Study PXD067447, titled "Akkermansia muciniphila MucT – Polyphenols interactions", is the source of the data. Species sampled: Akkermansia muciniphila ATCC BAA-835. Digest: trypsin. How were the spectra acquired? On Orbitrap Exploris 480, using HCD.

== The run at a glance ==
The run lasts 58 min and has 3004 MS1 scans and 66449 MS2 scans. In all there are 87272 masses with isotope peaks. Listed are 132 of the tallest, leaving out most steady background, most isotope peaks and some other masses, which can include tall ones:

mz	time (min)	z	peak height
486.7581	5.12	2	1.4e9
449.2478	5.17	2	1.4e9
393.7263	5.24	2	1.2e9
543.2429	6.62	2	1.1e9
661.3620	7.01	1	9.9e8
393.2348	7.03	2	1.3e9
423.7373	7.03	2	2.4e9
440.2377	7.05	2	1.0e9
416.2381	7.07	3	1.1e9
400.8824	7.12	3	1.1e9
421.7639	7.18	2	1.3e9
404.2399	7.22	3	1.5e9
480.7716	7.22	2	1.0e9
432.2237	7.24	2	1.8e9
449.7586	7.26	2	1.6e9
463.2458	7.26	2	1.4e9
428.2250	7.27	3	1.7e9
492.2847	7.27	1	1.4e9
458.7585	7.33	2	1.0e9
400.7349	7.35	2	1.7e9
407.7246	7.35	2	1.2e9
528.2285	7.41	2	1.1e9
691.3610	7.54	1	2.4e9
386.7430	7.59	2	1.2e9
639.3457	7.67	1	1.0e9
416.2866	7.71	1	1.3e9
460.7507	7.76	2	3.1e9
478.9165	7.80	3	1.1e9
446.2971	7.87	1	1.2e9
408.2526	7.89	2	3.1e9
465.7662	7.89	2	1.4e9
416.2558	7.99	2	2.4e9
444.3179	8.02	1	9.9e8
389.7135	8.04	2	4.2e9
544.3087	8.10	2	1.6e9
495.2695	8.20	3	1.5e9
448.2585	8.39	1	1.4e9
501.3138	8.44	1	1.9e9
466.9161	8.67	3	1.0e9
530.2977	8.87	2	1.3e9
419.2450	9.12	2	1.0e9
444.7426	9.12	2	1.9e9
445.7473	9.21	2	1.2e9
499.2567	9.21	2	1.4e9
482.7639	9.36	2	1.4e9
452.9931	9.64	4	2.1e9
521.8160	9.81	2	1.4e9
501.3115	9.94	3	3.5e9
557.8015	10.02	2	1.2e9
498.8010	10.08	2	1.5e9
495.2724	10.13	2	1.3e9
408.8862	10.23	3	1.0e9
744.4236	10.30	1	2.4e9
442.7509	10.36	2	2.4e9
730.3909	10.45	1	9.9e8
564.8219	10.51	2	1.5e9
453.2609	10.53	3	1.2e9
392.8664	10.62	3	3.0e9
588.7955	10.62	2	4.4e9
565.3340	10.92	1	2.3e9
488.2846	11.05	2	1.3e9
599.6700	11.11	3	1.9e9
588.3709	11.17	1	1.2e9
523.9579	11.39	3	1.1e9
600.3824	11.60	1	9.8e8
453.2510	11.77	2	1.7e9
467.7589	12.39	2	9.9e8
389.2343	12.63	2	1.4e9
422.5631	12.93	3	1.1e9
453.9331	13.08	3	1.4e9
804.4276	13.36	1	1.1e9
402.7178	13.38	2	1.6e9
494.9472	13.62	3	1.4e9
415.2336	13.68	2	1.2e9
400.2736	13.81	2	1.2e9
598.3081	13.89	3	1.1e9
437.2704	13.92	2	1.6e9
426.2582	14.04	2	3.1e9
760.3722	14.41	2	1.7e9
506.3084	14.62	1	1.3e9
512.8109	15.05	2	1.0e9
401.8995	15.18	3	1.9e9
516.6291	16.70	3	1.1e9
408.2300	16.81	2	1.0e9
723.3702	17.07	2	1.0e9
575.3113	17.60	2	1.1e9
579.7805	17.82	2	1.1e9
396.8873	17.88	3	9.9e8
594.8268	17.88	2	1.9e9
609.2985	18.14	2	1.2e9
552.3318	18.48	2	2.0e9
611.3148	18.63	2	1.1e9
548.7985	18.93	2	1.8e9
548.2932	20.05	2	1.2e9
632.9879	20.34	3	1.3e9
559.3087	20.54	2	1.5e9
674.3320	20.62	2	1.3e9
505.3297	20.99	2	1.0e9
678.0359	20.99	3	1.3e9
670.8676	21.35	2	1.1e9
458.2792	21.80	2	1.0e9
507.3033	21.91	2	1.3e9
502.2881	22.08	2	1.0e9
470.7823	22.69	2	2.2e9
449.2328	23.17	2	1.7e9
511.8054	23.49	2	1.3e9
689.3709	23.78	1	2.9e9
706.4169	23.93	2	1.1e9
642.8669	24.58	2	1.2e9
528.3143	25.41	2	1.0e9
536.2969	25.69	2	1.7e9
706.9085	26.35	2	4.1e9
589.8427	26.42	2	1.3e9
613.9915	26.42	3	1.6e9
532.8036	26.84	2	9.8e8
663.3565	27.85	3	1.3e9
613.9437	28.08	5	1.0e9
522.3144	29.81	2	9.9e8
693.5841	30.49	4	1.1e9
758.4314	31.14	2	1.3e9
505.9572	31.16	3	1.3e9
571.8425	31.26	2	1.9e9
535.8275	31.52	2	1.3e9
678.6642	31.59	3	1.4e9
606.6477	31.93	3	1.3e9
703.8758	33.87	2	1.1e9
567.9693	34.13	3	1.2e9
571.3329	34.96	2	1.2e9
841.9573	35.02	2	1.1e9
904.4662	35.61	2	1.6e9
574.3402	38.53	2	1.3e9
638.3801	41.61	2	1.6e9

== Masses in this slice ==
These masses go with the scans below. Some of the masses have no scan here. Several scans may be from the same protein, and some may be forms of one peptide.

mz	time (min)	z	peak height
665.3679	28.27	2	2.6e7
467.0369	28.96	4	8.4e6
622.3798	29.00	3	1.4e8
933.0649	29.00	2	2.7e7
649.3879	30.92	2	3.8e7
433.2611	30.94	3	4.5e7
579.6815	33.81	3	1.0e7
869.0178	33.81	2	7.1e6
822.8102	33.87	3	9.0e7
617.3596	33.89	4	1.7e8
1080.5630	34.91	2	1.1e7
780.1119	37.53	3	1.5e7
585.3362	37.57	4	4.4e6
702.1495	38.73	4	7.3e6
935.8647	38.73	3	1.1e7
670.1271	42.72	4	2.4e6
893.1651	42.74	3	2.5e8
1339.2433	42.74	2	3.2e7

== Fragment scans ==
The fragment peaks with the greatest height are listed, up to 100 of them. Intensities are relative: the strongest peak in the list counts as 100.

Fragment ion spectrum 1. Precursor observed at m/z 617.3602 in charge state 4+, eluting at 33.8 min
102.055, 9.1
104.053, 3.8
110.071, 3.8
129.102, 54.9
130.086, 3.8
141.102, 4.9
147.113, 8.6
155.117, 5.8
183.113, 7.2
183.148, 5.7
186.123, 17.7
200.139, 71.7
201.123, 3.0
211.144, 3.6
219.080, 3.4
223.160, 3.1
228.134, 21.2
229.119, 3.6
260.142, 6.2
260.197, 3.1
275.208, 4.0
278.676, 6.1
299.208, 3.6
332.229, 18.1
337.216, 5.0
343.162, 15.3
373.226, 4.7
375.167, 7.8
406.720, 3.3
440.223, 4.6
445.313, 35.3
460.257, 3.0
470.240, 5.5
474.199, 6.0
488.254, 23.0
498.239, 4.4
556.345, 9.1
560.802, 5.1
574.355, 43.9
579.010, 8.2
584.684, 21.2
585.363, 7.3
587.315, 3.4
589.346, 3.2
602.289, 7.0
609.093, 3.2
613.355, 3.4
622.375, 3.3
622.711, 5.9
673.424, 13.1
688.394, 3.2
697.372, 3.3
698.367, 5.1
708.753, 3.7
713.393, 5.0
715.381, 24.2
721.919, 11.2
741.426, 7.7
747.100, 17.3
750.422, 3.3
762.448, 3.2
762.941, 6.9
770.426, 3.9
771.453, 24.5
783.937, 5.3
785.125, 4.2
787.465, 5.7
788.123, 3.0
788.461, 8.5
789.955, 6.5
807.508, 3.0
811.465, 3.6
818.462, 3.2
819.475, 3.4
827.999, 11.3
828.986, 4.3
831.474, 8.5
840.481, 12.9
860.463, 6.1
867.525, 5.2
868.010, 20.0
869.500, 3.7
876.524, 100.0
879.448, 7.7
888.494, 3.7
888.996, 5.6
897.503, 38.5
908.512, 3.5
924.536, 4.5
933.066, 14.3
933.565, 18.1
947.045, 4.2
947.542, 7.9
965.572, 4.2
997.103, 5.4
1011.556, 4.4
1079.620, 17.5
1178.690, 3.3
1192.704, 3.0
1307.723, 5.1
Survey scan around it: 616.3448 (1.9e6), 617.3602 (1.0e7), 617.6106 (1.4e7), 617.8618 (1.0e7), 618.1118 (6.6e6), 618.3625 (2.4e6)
Candidate: NIDMKIPLVVRLEGTNVEIGKK
Confidence: 99%
From: Succinate--CoA ligase [ADP-forming] subunit beta (sucC, B2UMH5)
Peak identities: 102.055 = Imm-E, 104.053 = Imm-M, 129.102 = y(1)-H2O, 130.086 = y(1)-NH3, 147.113 = y(1), 183.148 = int(IP-CO), 186.123 = int(GK), 200.139 = a(2), 201.123 = int(ID-CO), 211.144 = int(IP), 223.160 = y(4)²⁺, 228.134 = b(2), 229.119 = int(ID), 260.142 = int(MK), 275.208 = y(2), 278.676 = y(5)-H2O²⁺, 299.208 = int(IGK), 332.229 = y(3), 337.216 = y(6)²⁺, 343.162 = b(3), 373.226 = int(MKI), 375.167 = int(DMK), 406.720 = b(7)²⁺, 445.313 = y(4), 474.199 = b(4), 488.254 = int(IDMK), 556.345 = y(5)-H2O, 574.355 = y(5), 584.684 = y(16)³⁺, 622.375 = y(17)³⁺, 622.711 = y(17)³⁺+i, 673.424 = y(6), 697.372 = b(6)-H2O, 708.753 = y(19)³⁺, 715.381 = b(6), 721.919 = y(13)²⁺, 747.100 = y(20)³⁺, 762.448 = y(14)-H2O²⁺, 762.941 = y(14)-NH3²⁺, 771.453 = y(14)²⁺, 787.465 = y(7), 789.955 = b(14)²⁺, 819.475 = y(15)-NH3²⁺, 827.999 = y(15)²⁺, 831.474 = b(15)-H2O²⁺, 840.481 = b(15)²⁺, 867.525 = y(16)-H2O²⁺, 868.010 = y(16)-NH3²⁺, 876.524 = y(16)²⁺, 888.494 = b(16)-H2O²⁺, 888.996 = b(16)-H2O²⁺+i, 897.503 = b(16)²⁺, 933.066 = y(17)²⁺, 933.565 = y(17)²⁺+i, 997.103 = y(18)²⁺, 1011.556 = b(18)²⁺

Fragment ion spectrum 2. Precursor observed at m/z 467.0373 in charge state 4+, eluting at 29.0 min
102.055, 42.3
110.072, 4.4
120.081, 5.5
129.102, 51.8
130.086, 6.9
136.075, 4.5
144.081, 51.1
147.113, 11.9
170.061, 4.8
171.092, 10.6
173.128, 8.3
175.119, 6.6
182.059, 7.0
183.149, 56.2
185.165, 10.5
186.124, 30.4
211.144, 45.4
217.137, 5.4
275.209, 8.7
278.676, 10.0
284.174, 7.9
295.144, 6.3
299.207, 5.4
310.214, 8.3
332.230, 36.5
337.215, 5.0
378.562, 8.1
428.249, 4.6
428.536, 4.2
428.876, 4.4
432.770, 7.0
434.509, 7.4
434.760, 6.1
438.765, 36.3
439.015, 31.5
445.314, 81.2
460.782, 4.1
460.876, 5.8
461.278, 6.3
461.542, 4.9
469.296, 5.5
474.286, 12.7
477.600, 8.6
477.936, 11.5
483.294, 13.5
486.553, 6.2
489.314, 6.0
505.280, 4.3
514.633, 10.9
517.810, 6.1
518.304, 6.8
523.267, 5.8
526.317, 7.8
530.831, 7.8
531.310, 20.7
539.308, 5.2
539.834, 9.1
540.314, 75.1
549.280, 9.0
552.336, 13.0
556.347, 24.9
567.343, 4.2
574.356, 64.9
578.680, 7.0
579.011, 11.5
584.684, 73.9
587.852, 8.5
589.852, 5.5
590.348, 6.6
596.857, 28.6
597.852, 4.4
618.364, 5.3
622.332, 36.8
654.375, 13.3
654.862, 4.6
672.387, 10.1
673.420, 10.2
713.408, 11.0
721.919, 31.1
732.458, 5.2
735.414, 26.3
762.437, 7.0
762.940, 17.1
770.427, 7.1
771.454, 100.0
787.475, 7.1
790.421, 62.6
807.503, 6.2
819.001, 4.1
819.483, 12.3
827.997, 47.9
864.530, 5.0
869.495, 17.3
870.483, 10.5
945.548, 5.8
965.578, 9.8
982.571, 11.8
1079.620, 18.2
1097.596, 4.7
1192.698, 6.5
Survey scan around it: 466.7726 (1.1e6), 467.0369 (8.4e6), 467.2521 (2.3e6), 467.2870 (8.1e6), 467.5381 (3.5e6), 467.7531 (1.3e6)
Relative to scan 1, the neutral mass is about 601.29 Da lighter. The peaks in common include scan 1's y(5), y(6), y(6)²⁺, y(7), y(13)²⁺, y(14)²⁺, y(15)²⁺ and y(16)³⁺. Shifted by that mass, divided by the ion's charge: scan 1's b(14)²⁺ to 489.314 (b(9)²⁺ here), b(15)²⁺ to 539.834 (b(10)²⁺ here), b(16)²⁺ to 596.857 (b(11)²⁺ here).
Candidate: IPLVVRLEGTNVEIGKK
Confidence: 99%
From: Succinate--CoA ligase [ADP-forming] subunit beta (sucC, B2UMH5)
Peak identities: 102.055 = Imm-E, 129.102 = y(1)-H2O, 130.086 = y(1)-NH3, 147.113 = y(1), 183.149 = a(2), 186.124 = int(GK), 211.144 = b(2), 275.209 = y(2), 278.676 = y(5)-H2O²⁺, 299.207 = int(IGK), 310.214 = int(PLV), 332.230 = y(3), 337.215 = y(6)²⁺, 428.249 = int(EIGK), 438.765 = y(16)⁴⁺, 439.015 = y(16)⁴⁺+i, 445.314 = y(4), 489.314 = b(9)²⁺, 514.633 = y(14)³⁺, 530.831 = b(10)-H2O²⁺, 539.834 = b(10)²⁺, 552.336 = y(15)³⁺, 556.347 = y(5)-H2O, 574.356 = y(5), 584.684 = y(16)³⁺, 587.852 = b(11)-H2O²⁺, 596.857 = b(11)²⁺, 672.387 = y(12)²⁺, 673.420 = y(6), 713.408 = y(13)-NH3²⁺, 721.919 = y(13)²⁺, 762.437 = y(14)-H2O²⁺, 762.940 = y(14)-NH3²⁺, 771.454 = y(14)²⁺, 787.475 = y(7), 819.001 = y(15)-H2O²⁺, 819.483 = y(15)-NH3²⁺, 827.997 = y(15)²⁺, 945.548 = y(9), 1192.698 = b(11)

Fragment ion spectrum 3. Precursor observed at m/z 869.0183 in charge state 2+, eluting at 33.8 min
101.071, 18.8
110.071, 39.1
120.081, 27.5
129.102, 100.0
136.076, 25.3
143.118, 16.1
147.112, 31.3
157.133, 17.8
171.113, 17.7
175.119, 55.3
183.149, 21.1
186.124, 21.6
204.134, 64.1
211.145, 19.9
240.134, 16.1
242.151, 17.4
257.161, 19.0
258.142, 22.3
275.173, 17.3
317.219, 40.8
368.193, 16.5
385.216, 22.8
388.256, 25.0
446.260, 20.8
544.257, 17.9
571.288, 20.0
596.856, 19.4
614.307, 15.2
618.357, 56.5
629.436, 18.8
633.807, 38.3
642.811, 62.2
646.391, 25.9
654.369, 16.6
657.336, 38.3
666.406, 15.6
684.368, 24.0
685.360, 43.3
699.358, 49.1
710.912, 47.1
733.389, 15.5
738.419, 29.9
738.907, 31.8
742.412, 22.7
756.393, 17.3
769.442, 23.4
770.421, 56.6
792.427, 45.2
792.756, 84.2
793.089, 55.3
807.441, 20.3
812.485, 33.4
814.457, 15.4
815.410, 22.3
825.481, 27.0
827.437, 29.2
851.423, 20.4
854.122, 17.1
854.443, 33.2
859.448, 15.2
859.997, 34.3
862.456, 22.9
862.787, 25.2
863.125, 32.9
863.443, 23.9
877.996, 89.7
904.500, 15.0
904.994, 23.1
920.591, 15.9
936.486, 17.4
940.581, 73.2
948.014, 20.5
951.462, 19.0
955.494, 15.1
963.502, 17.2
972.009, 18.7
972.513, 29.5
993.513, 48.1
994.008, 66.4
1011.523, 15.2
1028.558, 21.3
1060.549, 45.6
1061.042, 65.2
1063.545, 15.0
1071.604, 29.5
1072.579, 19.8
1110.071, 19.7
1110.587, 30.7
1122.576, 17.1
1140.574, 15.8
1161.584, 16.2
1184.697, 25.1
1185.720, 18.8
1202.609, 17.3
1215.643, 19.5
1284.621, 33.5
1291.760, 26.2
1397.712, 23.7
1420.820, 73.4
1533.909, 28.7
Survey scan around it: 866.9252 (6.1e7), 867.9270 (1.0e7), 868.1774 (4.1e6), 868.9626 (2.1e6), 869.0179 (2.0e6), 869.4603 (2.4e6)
Compared with scan 2, the neutral mass is about 128.10 Da lighter. Recurring here: scan 2's b(2), b(11)²⁺ and y(1). Shifted by that mass: scan 2's y(3) to 204.134 (y(2) here), y(4) to 317.219 (y(3) here), y(5) to 446.260 (y(4) here).
Candidate: IPLVVRLEGTNVEIGK
Confidence: 99%
From: Succinate--CoA ligase [ADP-forming] subunit beta (sucC, B2UMH5)
Peak identities: 129.102 = y(1)-H2O, 147.112 = y(1), 183.149 = a(2), 186.124 = y(2)-H2O, 204.134 = y(2), 211.145 = b(2), 317.219 = y(3), 446.260 = y(4), 596.856 = b(11)²⁺, 646.391 = b(12)²⁺, 710.912 = b(13)²⁺, 742.412 = y(7)-H2O, 812.485 = y(15)²⁺, 920.591 = b(8), 1291.760 = b(12), 1420.820 = b(13), 1533.909 = b(14)

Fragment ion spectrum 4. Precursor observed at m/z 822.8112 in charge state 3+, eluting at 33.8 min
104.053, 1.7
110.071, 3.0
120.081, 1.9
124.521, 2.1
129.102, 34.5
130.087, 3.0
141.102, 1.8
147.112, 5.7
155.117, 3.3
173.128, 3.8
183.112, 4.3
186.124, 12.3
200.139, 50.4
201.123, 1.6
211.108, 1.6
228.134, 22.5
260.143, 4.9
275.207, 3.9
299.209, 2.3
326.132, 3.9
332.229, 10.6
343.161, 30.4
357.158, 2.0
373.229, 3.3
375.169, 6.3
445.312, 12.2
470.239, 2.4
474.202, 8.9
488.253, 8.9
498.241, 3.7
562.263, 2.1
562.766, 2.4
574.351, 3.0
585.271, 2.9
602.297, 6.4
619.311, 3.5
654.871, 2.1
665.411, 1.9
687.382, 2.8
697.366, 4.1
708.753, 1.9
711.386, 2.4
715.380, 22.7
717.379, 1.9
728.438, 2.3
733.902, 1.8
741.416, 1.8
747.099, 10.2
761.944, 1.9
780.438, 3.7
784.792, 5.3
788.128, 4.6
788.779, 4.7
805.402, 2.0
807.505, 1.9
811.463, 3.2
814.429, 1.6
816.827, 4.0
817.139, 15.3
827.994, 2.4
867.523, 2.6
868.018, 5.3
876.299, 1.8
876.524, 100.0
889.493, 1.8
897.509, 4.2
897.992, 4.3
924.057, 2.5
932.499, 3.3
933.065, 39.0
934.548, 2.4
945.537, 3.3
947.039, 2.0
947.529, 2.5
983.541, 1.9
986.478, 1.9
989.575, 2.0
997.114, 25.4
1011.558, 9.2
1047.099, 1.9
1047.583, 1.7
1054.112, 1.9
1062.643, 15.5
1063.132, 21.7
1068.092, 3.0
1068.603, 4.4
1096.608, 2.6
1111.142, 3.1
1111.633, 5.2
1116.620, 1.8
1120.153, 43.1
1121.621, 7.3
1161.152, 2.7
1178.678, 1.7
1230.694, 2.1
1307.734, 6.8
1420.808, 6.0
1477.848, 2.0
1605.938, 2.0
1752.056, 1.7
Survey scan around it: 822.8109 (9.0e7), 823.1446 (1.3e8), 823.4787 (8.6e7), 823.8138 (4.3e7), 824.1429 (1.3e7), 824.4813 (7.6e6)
Same neutral mass as scan 1, in a different charge state and at about the same time. The peaks in common include scan 1's y(4), y(5), y(15)²⁺, y(16)²⁺, y(17)²⁺, y(18)²⁺, y(19)³⁺ and y(20)³⁺.
Candidate: NIDMKIPLVVRLEGTNVEIGKK
Confidence: 99%
From: Succinate--CoA ligase [ADP-forming] subunit beta (sucC, B2UMH5)
Peak identities: 104.053 = Imm-M, 129.102 = y(1)-H2O, 130.087 = y(1)-NH3, 147.112 = y(1), 186.124 = int(GK), 200.139 = a(2), 211.108 = b(2)-NH3, 228.134 = b(2), 260.143 = int(MK), 275.207 = y(2), 299.209 = int(IGK), 326.132 = b(3)-NH3, 332.229 = y(3), 343.161 = b(3), 373.229 = int(MKI), 375.169 = int(DMK), 445.312 = y(4), 474.202 = b(4), 488.253 = int(IDMK), 574.351 = y(5), 585.271 = b(5)-NH3, 602.297 = b(5), 687.382 = a(6), 697.366 = b(6)-H2O, 708.753 = y(19)³⁺, 715.380 = b(6), 747.099 = y(20)³⁺, 784.792 = y(21)³⁺, 817.139 = parent-NH3³⁺, 827.994 = y(15)²⁺, 867.523 = y(16)-H2O²⁺, 868.018 = y(16)-NH3²⁺, 876.524 = y(16)²⁺, 897.509 = b(16)²⁺, 924.057 = y(17)-H2O²⁺, 933.065 = y(17)²⁺, 945.537 = y(9), 947.039 = b(17)²⁺, 997.114 = y(18)²⁺, 1011.558 = b(18)²⁺, 1054.112 = y(19)-NH3²⁺, 1062.643 = y(19)²⁺, 1068.092 = b(19)²⁺, 1096.608 = b(20)²⁺, 1111.142 = y(20)-H2O²⁺, 1111.633 = y(20)-NH3²⁺, 1120.153 = y(20)²⁺, 1752.056 = y(16)

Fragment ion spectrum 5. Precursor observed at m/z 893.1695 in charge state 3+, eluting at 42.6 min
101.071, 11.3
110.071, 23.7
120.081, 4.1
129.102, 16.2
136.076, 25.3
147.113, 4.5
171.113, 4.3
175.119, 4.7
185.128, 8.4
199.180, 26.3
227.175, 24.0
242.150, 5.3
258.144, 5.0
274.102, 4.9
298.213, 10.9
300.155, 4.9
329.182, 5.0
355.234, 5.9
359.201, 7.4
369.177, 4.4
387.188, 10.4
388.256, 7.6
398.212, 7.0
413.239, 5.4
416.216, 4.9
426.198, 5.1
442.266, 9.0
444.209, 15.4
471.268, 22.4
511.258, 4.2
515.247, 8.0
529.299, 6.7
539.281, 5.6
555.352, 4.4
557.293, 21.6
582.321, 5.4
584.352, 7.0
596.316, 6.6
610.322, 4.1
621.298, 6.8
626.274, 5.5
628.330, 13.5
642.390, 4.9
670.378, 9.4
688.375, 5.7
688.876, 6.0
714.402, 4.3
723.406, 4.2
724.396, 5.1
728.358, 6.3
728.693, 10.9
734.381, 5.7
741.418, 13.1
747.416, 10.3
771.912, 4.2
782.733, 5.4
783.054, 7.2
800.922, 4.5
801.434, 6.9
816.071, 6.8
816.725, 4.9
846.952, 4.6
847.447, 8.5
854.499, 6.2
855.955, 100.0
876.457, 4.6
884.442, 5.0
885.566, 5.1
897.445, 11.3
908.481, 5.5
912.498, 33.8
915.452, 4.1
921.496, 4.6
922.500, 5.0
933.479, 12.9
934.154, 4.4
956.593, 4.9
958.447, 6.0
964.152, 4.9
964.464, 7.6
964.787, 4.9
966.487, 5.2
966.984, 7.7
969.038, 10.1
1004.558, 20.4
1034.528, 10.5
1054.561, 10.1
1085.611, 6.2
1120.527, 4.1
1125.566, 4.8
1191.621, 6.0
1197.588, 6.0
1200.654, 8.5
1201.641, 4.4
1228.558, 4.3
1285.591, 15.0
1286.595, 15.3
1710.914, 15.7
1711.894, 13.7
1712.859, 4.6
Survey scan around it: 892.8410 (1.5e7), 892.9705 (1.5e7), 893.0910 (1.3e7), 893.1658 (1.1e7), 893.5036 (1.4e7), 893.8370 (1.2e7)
Candidate: ILADSGIAIIPADNLDEAAQKAVAAVK
Confidence: 90%
From: Succinate--CoA ligase [ADP-forming] subunit beta (sucC, B2UMH5)
Peak identities: 101.071 = Imm-Q, 129.102 = y(1)-H2O, 147.113 = y(1), 199.180 = a(2), 227.175 = b(2), 242.150 = int(GIA), 258.144 = int(SGI), 274.102 = int(ADS), 298.213 = b(3), 300.155 = int(LAD), 329.182 = int(SGIA), 355.234 = int(GIAI), 387.188 = int(LADS), 388.256 = y(4), 413.239 = b(4), 529.299 = a(6), 539.281 = b(6)-H2O, 557.293 = b(6), 626.274 = int(PADNLD), 670.378 = b(7), 714.402 = y(14)²⁺, 723.406 = b(8)-H2O, 741.418 = b(8), 771.912 = y(15)²⁺, 846.952 = y(17)-H2O²⁺, 847.447 = y(17)-NH3²⁺, 854.499 = b(9), 855.955 = y(17)²⁺, 912.498 = y(18)²⁺, 956.593 = y(10), 969.038 = y(19)²⁺, 1004.558 = y(20)²⁺, 1200.654 = y(12), 1710.914 = y(17)

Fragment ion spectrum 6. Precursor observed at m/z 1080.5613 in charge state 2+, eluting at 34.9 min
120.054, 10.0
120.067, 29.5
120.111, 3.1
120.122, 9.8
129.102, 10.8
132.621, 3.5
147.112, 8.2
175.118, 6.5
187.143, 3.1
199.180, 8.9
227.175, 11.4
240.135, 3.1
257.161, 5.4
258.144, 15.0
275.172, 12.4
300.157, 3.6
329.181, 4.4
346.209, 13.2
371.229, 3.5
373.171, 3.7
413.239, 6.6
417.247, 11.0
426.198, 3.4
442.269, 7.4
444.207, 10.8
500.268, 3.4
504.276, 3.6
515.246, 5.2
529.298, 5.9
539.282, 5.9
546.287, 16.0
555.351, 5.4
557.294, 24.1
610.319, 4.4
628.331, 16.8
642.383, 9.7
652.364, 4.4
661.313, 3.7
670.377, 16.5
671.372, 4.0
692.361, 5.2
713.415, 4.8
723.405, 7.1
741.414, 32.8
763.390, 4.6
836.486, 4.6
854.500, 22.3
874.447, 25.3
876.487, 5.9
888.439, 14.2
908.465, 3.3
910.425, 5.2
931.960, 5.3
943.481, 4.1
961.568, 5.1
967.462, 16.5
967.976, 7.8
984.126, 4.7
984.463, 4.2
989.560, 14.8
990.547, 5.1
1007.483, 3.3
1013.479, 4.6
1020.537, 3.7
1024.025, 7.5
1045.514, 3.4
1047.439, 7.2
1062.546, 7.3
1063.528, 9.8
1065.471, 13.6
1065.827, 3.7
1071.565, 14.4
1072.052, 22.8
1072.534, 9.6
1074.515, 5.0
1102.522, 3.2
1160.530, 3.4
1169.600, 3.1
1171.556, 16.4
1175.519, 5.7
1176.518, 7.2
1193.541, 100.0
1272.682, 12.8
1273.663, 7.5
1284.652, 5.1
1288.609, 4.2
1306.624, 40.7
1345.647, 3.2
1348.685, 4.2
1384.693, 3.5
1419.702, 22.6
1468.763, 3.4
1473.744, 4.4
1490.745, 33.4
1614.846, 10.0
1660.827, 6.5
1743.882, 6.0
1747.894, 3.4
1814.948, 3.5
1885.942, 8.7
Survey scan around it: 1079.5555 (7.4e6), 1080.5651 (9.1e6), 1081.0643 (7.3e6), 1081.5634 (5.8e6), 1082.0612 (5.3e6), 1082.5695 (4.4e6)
Candidate: no peptide assigned

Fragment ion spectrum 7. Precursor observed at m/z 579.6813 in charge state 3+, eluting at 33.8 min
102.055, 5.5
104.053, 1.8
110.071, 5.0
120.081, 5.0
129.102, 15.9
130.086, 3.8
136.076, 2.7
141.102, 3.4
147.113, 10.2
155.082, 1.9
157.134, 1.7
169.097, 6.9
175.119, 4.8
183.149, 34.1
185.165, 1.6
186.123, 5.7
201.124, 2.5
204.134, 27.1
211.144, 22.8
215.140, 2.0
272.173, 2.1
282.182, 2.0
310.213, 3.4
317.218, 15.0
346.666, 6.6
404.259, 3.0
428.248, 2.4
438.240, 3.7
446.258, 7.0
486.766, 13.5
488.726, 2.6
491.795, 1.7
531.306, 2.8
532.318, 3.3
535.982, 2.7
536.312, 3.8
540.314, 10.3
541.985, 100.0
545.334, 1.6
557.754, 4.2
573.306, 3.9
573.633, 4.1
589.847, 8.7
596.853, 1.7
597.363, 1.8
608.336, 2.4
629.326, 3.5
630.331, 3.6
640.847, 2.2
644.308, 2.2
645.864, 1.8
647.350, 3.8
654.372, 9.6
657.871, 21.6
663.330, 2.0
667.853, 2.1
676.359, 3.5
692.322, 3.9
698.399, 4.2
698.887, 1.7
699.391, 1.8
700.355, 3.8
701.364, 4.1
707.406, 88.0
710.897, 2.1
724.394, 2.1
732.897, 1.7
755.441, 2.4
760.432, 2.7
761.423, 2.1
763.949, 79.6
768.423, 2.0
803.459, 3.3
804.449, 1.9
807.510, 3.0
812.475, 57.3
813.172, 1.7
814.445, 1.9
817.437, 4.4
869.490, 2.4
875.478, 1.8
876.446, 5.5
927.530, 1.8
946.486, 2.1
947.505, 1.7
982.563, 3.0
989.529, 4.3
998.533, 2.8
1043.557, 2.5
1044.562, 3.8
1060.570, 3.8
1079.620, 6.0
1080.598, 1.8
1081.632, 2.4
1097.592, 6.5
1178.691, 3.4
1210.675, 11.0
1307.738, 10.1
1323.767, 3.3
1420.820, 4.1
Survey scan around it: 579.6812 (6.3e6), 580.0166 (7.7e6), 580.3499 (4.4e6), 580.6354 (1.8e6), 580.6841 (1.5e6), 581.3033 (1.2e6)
The same neutral mass as scan 3, in a different charge state and at about the same time. Shared peaks include that scan's b(2), b(11)²⁺, b(13), y(1), y(2), y(3), y(4) and y(15)²⁺.
Candidate: IPLVVRLEGTNVEIGK
Confidence: 99%
From: Succinate--CoA ligase [ADP-forming] subunit beta (sucC, B2UMH5)
Peak identities: 102.055 = Imm-E, 129.102 = y(1)-H2O, 130.086 = y(1)-NH3, 147.113 = y(1), 183.149 = a(2), 186.123 = y(2)-H2O, 204.134 = y(2), 211.144 = b(2), 310.213 = int(PLV), 317.218 = y(3), 428.248 = y(4)-H2O, 446.258 = y(4), 541.985 = y(15)³⁺, 545.334 = y(5), 596.853 = b(11)²⁺, 608.336 = y(11)²⁺, 657.871 = y(12)²⁺, 698.399 = y(13)-H2O²⁺, 698.887 = y(13)-NH3²⁺, 699.391 = y(13)-NH3²⁺+i, 707.406 = y(13)²⁺, 755.441 = y(14)-NH3²⁺, 763.949 = y(14)²⁺, 803.459 = y(15)-H2O²⁺, 812.475 = y(15)²⁺, 817.437 = y(8), 946.486 = y(9), 1420.820 = b(13)

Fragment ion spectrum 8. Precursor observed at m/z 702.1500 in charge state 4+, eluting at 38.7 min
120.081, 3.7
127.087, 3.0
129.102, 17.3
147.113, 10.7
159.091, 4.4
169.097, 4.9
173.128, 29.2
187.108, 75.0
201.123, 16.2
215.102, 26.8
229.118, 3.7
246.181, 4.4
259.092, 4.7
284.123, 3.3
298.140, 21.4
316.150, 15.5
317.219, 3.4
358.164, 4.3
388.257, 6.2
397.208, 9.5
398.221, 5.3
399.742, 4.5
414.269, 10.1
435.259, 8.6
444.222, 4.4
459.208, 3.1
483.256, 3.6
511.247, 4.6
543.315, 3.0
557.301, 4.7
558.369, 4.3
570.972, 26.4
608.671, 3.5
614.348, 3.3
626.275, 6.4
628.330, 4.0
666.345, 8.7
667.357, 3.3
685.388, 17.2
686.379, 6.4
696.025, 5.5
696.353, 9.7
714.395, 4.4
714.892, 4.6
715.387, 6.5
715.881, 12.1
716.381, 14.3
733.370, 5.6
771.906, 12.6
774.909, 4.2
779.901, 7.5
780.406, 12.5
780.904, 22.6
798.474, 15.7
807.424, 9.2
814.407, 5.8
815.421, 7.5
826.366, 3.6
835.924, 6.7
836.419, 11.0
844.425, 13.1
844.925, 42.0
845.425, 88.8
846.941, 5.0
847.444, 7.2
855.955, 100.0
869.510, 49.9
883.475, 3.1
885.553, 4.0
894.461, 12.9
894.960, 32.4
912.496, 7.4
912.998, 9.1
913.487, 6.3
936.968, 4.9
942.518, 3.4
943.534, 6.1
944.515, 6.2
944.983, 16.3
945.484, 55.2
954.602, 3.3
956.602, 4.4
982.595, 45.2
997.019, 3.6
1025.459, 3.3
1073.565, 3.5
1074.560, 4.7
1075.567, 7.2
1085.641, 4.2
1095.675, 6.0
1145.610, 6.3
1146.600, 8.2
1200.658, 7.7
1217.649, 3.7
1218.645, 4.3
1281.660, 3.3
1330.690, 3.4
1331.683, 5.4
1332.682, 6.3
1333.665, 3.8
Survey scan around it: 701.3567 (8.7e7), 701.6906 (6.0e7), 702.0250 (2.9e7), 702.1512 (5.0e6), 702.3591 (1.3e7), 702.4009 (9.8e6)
Compared with scan 5, this peptide measures about 128.08 Da heavier. The peaks in common include scan 5's y(1), y(4), y(10), y(12), y(14)²⁺, y(15)²⁺, y(17)²⁺ and y(18)²⁺. Shifted by that mass: scan 5's b(6) to 685.388 (b(7) here), b(7) to 798.474 (b(8) here), b(8) to 869.510 (b(9) here), b(9) to 982.595 (b(10) here).
Candidate: KILADSGIAIIPADNLDEAAQKAVAAVK
Confidence: 99%
From: Succinate--CoA ligase [ADP-forming] subunit beta (sucC, B2UMH5)
Peak identities: 129.102 = y(1)-H2O, 147.113 = y(1), 246.181 = y(2), 284.123 = int(PAD), 317.219 = y(3), 358.164 = int(LDE), 388.257 = y(4), 397.208 = int(IPAD), 399.742 = b(8)²⁺, 435.259 = b(9)²⁺, 543.315 = y(11)²⁺, 558.369 = y(6), 570.972 = y(17)³⁺, 608.671 = y(18)³⁺, 626.275 = int(PADNLD), 685.388 = b(7), 714.395 = y(14)²⁺, 714.892 = y(14)²⁺+i, 771.906 = y(15)²⁺, 798.474 = b(8), 807.424 = y(16)²⁺, 846.941 = y(17)-H2O²⁺, 847.444 = y(17)-NH3²⁺, 855.955 = y(17)²⁺, 869.510 = b(9), 885.553 = y(9), 912.496 = y(18)²⁺, 912.998 = y(18)²⁺+i, 954.602 = a(10), 956.602 = y(10), 982.595 = b(10), 1085.641 = y(11), 1095.675 = b(11), 1200.658 = y(12), 1217.649 = y(25)-NH3²⁺
Likely co-fragmented peptide: DVTVEEVNAAMKEAAEGPLK (3+), giving 215.102 = b(2), 316.150 = b(3), 414.269 = y(4), 614.348 = y(6), 1073.565 = y(10)

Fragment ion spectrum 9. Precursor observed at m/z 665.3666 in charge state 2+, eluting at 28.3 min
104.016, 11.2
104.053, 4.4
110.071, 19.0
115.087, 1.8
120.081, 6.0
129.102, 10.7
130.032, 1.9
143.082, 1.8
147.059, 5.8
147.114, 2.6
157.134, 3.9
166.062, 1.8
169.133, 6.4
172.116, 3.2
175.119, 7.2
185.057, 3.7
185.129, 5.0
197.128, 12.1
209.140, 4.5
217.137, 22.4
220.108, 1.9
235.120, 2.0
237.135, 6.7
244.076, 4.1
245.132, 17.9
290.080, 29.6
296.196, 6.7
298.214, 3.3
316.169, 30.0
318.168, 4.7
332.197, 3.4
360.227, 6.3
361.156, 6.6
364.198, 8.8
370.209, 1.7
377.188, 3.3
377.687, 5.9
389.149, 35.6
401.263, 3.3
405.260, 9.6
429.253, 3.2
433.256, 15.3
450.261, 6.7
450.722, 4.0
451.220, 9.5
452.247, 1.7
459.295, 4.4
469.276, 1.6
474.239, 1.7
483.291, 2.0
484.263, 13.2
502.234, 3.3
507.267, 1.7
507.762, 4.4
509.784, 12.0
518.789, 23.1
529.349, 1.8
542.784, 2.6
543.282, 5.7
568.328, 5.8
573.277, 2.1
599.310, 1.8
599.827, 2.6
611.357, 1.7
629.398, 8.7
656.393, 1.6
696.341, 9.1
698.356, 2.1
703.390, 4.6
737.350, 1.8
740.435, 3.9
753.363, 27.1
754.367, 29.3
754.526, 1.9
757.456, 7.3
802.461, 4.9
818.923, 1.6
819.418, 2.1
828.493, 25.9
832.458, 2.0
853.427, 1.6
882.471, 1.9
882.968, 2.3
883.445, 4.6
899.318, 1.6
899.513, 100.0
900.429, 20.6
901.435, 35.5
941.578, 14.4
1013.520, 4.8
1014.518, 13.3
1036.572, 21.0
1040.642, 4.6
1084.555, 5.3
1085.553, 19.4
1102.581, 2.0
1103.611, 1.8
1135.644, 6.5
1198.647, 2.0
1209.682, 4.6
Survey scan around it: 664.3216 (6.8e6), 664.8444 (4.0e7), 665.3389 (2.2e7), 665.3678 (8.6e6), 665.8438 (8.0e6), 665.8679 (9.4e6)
Candidate: C(+71.04)DVIAQGIVAAAK
Confidence: 70%
Could also be: another sequence or form [30%]
From: Succinate--CoA ligase [ADP-forming] subunit beta (sucC, B2UMH5), if the peptide is right
Peak identities: 129.102 = y(1)-H2O, 147.059 = a(1), 147.114 = y(1), 290.080 = b(2), 360.227 = y(4), 361.156 = a(3), 389.149 = b(3), 459.295 = y(5), 474.239 = a(4), 502.234 = b(4), 629.398 = y(7), 740.435 = y(8)-NH3, 757.456 = y(8), 828.493 = y(9), 853.427 = b(8)-H2O, 941.578 = y(10), 1040.642 = y(11)

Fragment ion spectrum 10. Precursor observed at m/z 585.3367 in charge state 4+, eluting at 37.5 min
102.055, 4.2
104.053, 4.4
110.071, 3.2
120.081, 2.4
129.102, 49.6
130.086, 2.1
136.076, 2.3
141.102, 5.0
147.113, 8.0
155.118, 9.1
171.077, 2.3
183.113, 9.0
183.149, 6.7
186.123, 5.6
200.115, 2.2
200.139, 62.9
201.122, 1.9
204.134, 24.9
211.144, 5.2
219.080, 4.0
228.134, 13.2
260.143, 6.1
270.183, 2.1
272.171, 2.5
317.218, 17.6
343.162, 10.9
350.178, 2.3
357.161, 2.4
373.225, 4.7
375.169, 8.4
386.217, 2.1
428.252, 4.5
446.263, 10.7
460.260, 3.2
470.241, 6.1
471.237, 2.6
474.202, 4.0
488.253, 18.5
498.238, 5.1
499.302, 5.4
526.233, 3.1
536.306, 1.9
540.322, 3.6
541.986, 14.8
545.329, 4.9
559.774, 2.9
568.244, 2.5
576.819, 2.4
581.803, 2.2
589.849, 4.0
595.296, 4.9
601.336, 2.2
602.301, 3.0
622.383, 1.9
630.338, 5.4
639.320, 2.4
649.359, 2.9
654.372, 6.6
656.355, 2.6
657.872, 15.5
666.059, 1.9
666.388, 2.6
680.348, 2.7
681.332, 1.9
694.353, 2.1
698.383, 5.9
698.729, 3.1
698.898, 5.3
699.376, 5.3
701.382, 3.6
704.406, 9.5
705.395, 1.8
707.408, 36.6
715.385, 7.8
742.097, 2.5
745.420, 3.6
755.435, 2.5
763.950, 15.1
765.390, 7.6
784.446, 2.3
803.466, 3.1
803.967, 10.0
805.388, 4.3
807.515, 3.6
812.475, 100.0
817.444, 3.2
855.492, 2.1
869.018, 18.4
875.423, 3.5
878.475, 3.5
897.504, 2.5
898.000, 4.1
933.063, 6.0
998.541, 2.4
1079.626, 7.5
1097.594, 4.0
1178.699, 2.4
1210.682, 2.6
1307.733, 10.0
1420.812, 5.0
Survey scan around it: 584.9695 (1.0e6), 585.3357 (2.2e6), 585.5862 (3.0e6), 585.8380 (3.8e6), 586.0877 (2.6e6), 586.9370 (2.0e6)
Compared with scan 1, the neutral mass is about 128.09 Da lighter. The peaks in common include scan 1's b(2), b(3), b(4), b(6), b(16)²⁺ and y(1). Shifted by that mass, divided by the ion's charge: that scan's y(3) to 204.134 (y(2) here), y(4) to 317.218 (y(3) here), y(5) to 446.263 (y(4) here), y(6) to 545.329 (y(5) here), y(13)²⁺ to 657.872 (y(12)²⁺ here).
Candidate: NIDMKIPLVVRLEGTNVEIGK
Confidence: 99%
From: Succinate--CoA ligase [ADP-forming] subunit beta (sucC, B2UMH5)
Peak identities: 102.055 = Imm-E, 104.053 = Imm-M, 129.102 = y(1)-H2O, 130.086 = y(1)-NH3, 147.113 = y(1), 183.149 = int(IP-CO), 186.123 = y(2)-H2O, 200.139 = a(2), 204.134 = y(2), 211.144 = int(IP), 228.134 = b(2), 260.143 = int(MK), 317.218 = y(3), 343.162 = b(3), 373.225 = int(MKI), 375.169 = int(DMK), 428.252 = y(4)-H2O, 446.263 = y(4), 474.202 = b(4), 488.253 = int(IDMK), 541.986 = y(15)³⁺, 545.329 = y(5), 602.301 = b(5), 622.383 = y(17)³⁺, 649.359 = y(12)-NH3²⁺, 657.872 = y(12)²⁺, 666.059 = y(18)³⁺, 666.388 = y(18)³⁺+i, 698.898 = y(13)-NH3²⁺, 704.406 = y(19)³⁺, 707.408 = y(13)²⁺, 715.385 = b(6), 742.097 = y(20)³⁺, 755.435 = y(14)-NH3²⁺, 763.950 = y(14)²⁺, 803.466 = y(15)-H2O²⁺, 803.967 = y(15)-NH3²⁺, 812.475 = y(15)²⁺, 817.444 = y(8), 869.018 = y(16)²⁺, 897.504 = b(16)²⁺, 898.000 = b(16)²⁺+i, 933.063 = y(17)²⁺

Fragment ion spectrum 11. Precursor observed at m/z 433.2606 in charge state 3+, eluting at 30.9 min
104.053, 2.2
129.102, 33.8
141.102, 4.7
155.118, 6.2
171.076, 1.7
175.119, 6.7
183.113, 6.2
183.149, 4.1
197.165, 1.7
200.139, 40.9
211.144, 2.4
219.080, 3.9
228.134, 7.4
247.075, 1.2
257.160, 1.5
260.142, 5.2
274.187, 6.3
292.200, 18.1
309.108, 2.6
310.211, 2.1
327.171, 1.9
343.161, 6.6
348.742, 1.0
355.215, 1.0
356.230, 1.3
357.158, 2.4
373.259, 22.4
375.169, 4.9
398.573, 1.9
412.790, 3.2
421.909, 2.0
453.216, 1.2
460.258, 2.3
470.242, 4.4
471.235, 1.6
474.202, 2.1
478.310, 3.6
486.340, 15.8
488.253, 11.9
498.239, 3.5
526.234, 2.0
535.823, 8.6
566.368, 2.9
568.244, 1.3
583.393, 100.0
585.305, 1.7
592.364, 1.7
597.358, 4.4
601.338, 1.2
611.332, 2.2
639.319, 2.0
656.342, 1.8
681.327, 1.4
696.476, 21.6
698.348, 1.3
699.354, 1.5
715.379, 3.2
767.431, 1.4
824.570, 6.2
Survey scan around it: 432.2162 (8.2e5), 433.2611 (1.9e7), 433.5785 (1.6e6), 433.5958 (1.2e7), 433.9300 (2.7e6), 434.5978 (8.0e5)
Compared with scan 10, the neutral mass is about 1040.56 Da lighter. Recurring here: scan 10's b(2), b(3), b(4) and b(6). Moved by the same mass, divided by the ion's charge: that scan's y(15)²⁺ to 292.200 (y(5)²⁺ here), y(16)²⁺ to 348.742 (y(6)²⁺ here), y(17)²⁺ to 412.790 (y(7)²⁺ here).
Candidate: NIDMKIPLVVR
Confidence: 99%
From: Succinate--CoA ligase [ADP-forming] subunit beta (sucC, B2UMH5)
Peak identities: 104.053 = Imm-M, 175.119 = y(1), 183.149 = int(IP-CO), 200.139 = a(2), 211.144 = int(IP), 219.080 = int(DM-CO), 228.134 = b(2), 247.075 = int(DM), 257.160 = y(2)-NH3, 260.142 = int(MK), 274.187 = y(2), 292.200 = y(5)²⁺, 310.211 = int(PLV), 343.161 = b(3), 348.742 = y(6)²⁺, 356.230 = y(3)-NH3, 373.259 = y(3), 375.169 = int(DMK), 412.790 = y(7)²⁺, 474.202 = b(4), 478.310 = y(8)²⁺, 486.340 = y(4), 488.253 = int(IDMK), 535.823 = y(9)²⁺, 566.368 = y(5)-NH3, 583.393 = y(5), 592.364 = y(10)²⁺, 696.476 = y(6), 698.348 = b(6)-NH3, 715.379 = b(6), 824.570 = y(7)

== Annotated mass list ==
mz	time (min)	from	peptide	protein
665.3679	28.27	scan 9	C(+71.04)DVIAQGIVAAAK (uncertain)	sucC, if the peptide is right
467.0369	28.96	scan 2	IPLVVRLEGTNVEIGKK	sucC
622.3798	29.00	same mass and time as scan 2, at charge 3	IPLVVRLEGTNVEIGKK	sucC
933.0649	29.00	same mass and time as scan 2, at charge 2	IPLVVRLEGTNVEIGKK	sucC
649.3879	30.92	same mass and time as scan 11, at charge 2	NIDMKIPLVVR	sucC
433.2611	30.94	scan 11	NIDMKIPLVVR	sucC
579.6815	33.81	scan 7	IPLVVRLEGTNVEIGK	sucC
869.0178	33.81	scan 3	IPLVVRLEGTNVEIGK	sucC
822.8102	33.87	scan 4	NIDMKIPLVVRLEGTNVEIGKK	sucC
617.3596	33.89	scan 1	NIDMKIPLVVRLEGTNVEIGKK	sucC
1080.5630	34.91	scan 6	not assigned	-
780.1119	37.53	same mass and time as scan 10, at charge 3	NIDMKIPLVVRLEGTNVEIGK	sucC
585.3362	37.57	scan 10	NIDMKIPLVVRLEGTNVEIGK	sucC
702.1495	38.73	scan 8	KILADSGIAIIPADNLDEAAQKAVAAVK	sucC
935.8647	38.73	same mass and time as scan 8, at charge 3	KILADSGIAIIPADNLDEAAQKAVAAVK	sucC
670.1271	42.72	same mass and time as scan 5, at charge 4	ILADSGIAIIPADNLDEAAQKAVAAVK	sucC
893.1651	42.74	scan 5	ILADSGIAIIPADNLDEAAQKAVAAVK	sucC
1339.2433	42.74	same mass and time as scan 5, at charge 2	ILADSGIAIIPADNLDEAAQKAVAAVK	sucC

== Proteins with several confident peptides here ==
- Scans 1, 2, 3, 4, 5, 7, 8, 10 and 11: 7 peptides of Succinate--CoA ligase [ADP-forming] subunit beta (sucC, B2UMH5). These scans cover residues 345-393 of its 393 residues. Scan 9 may belong here too.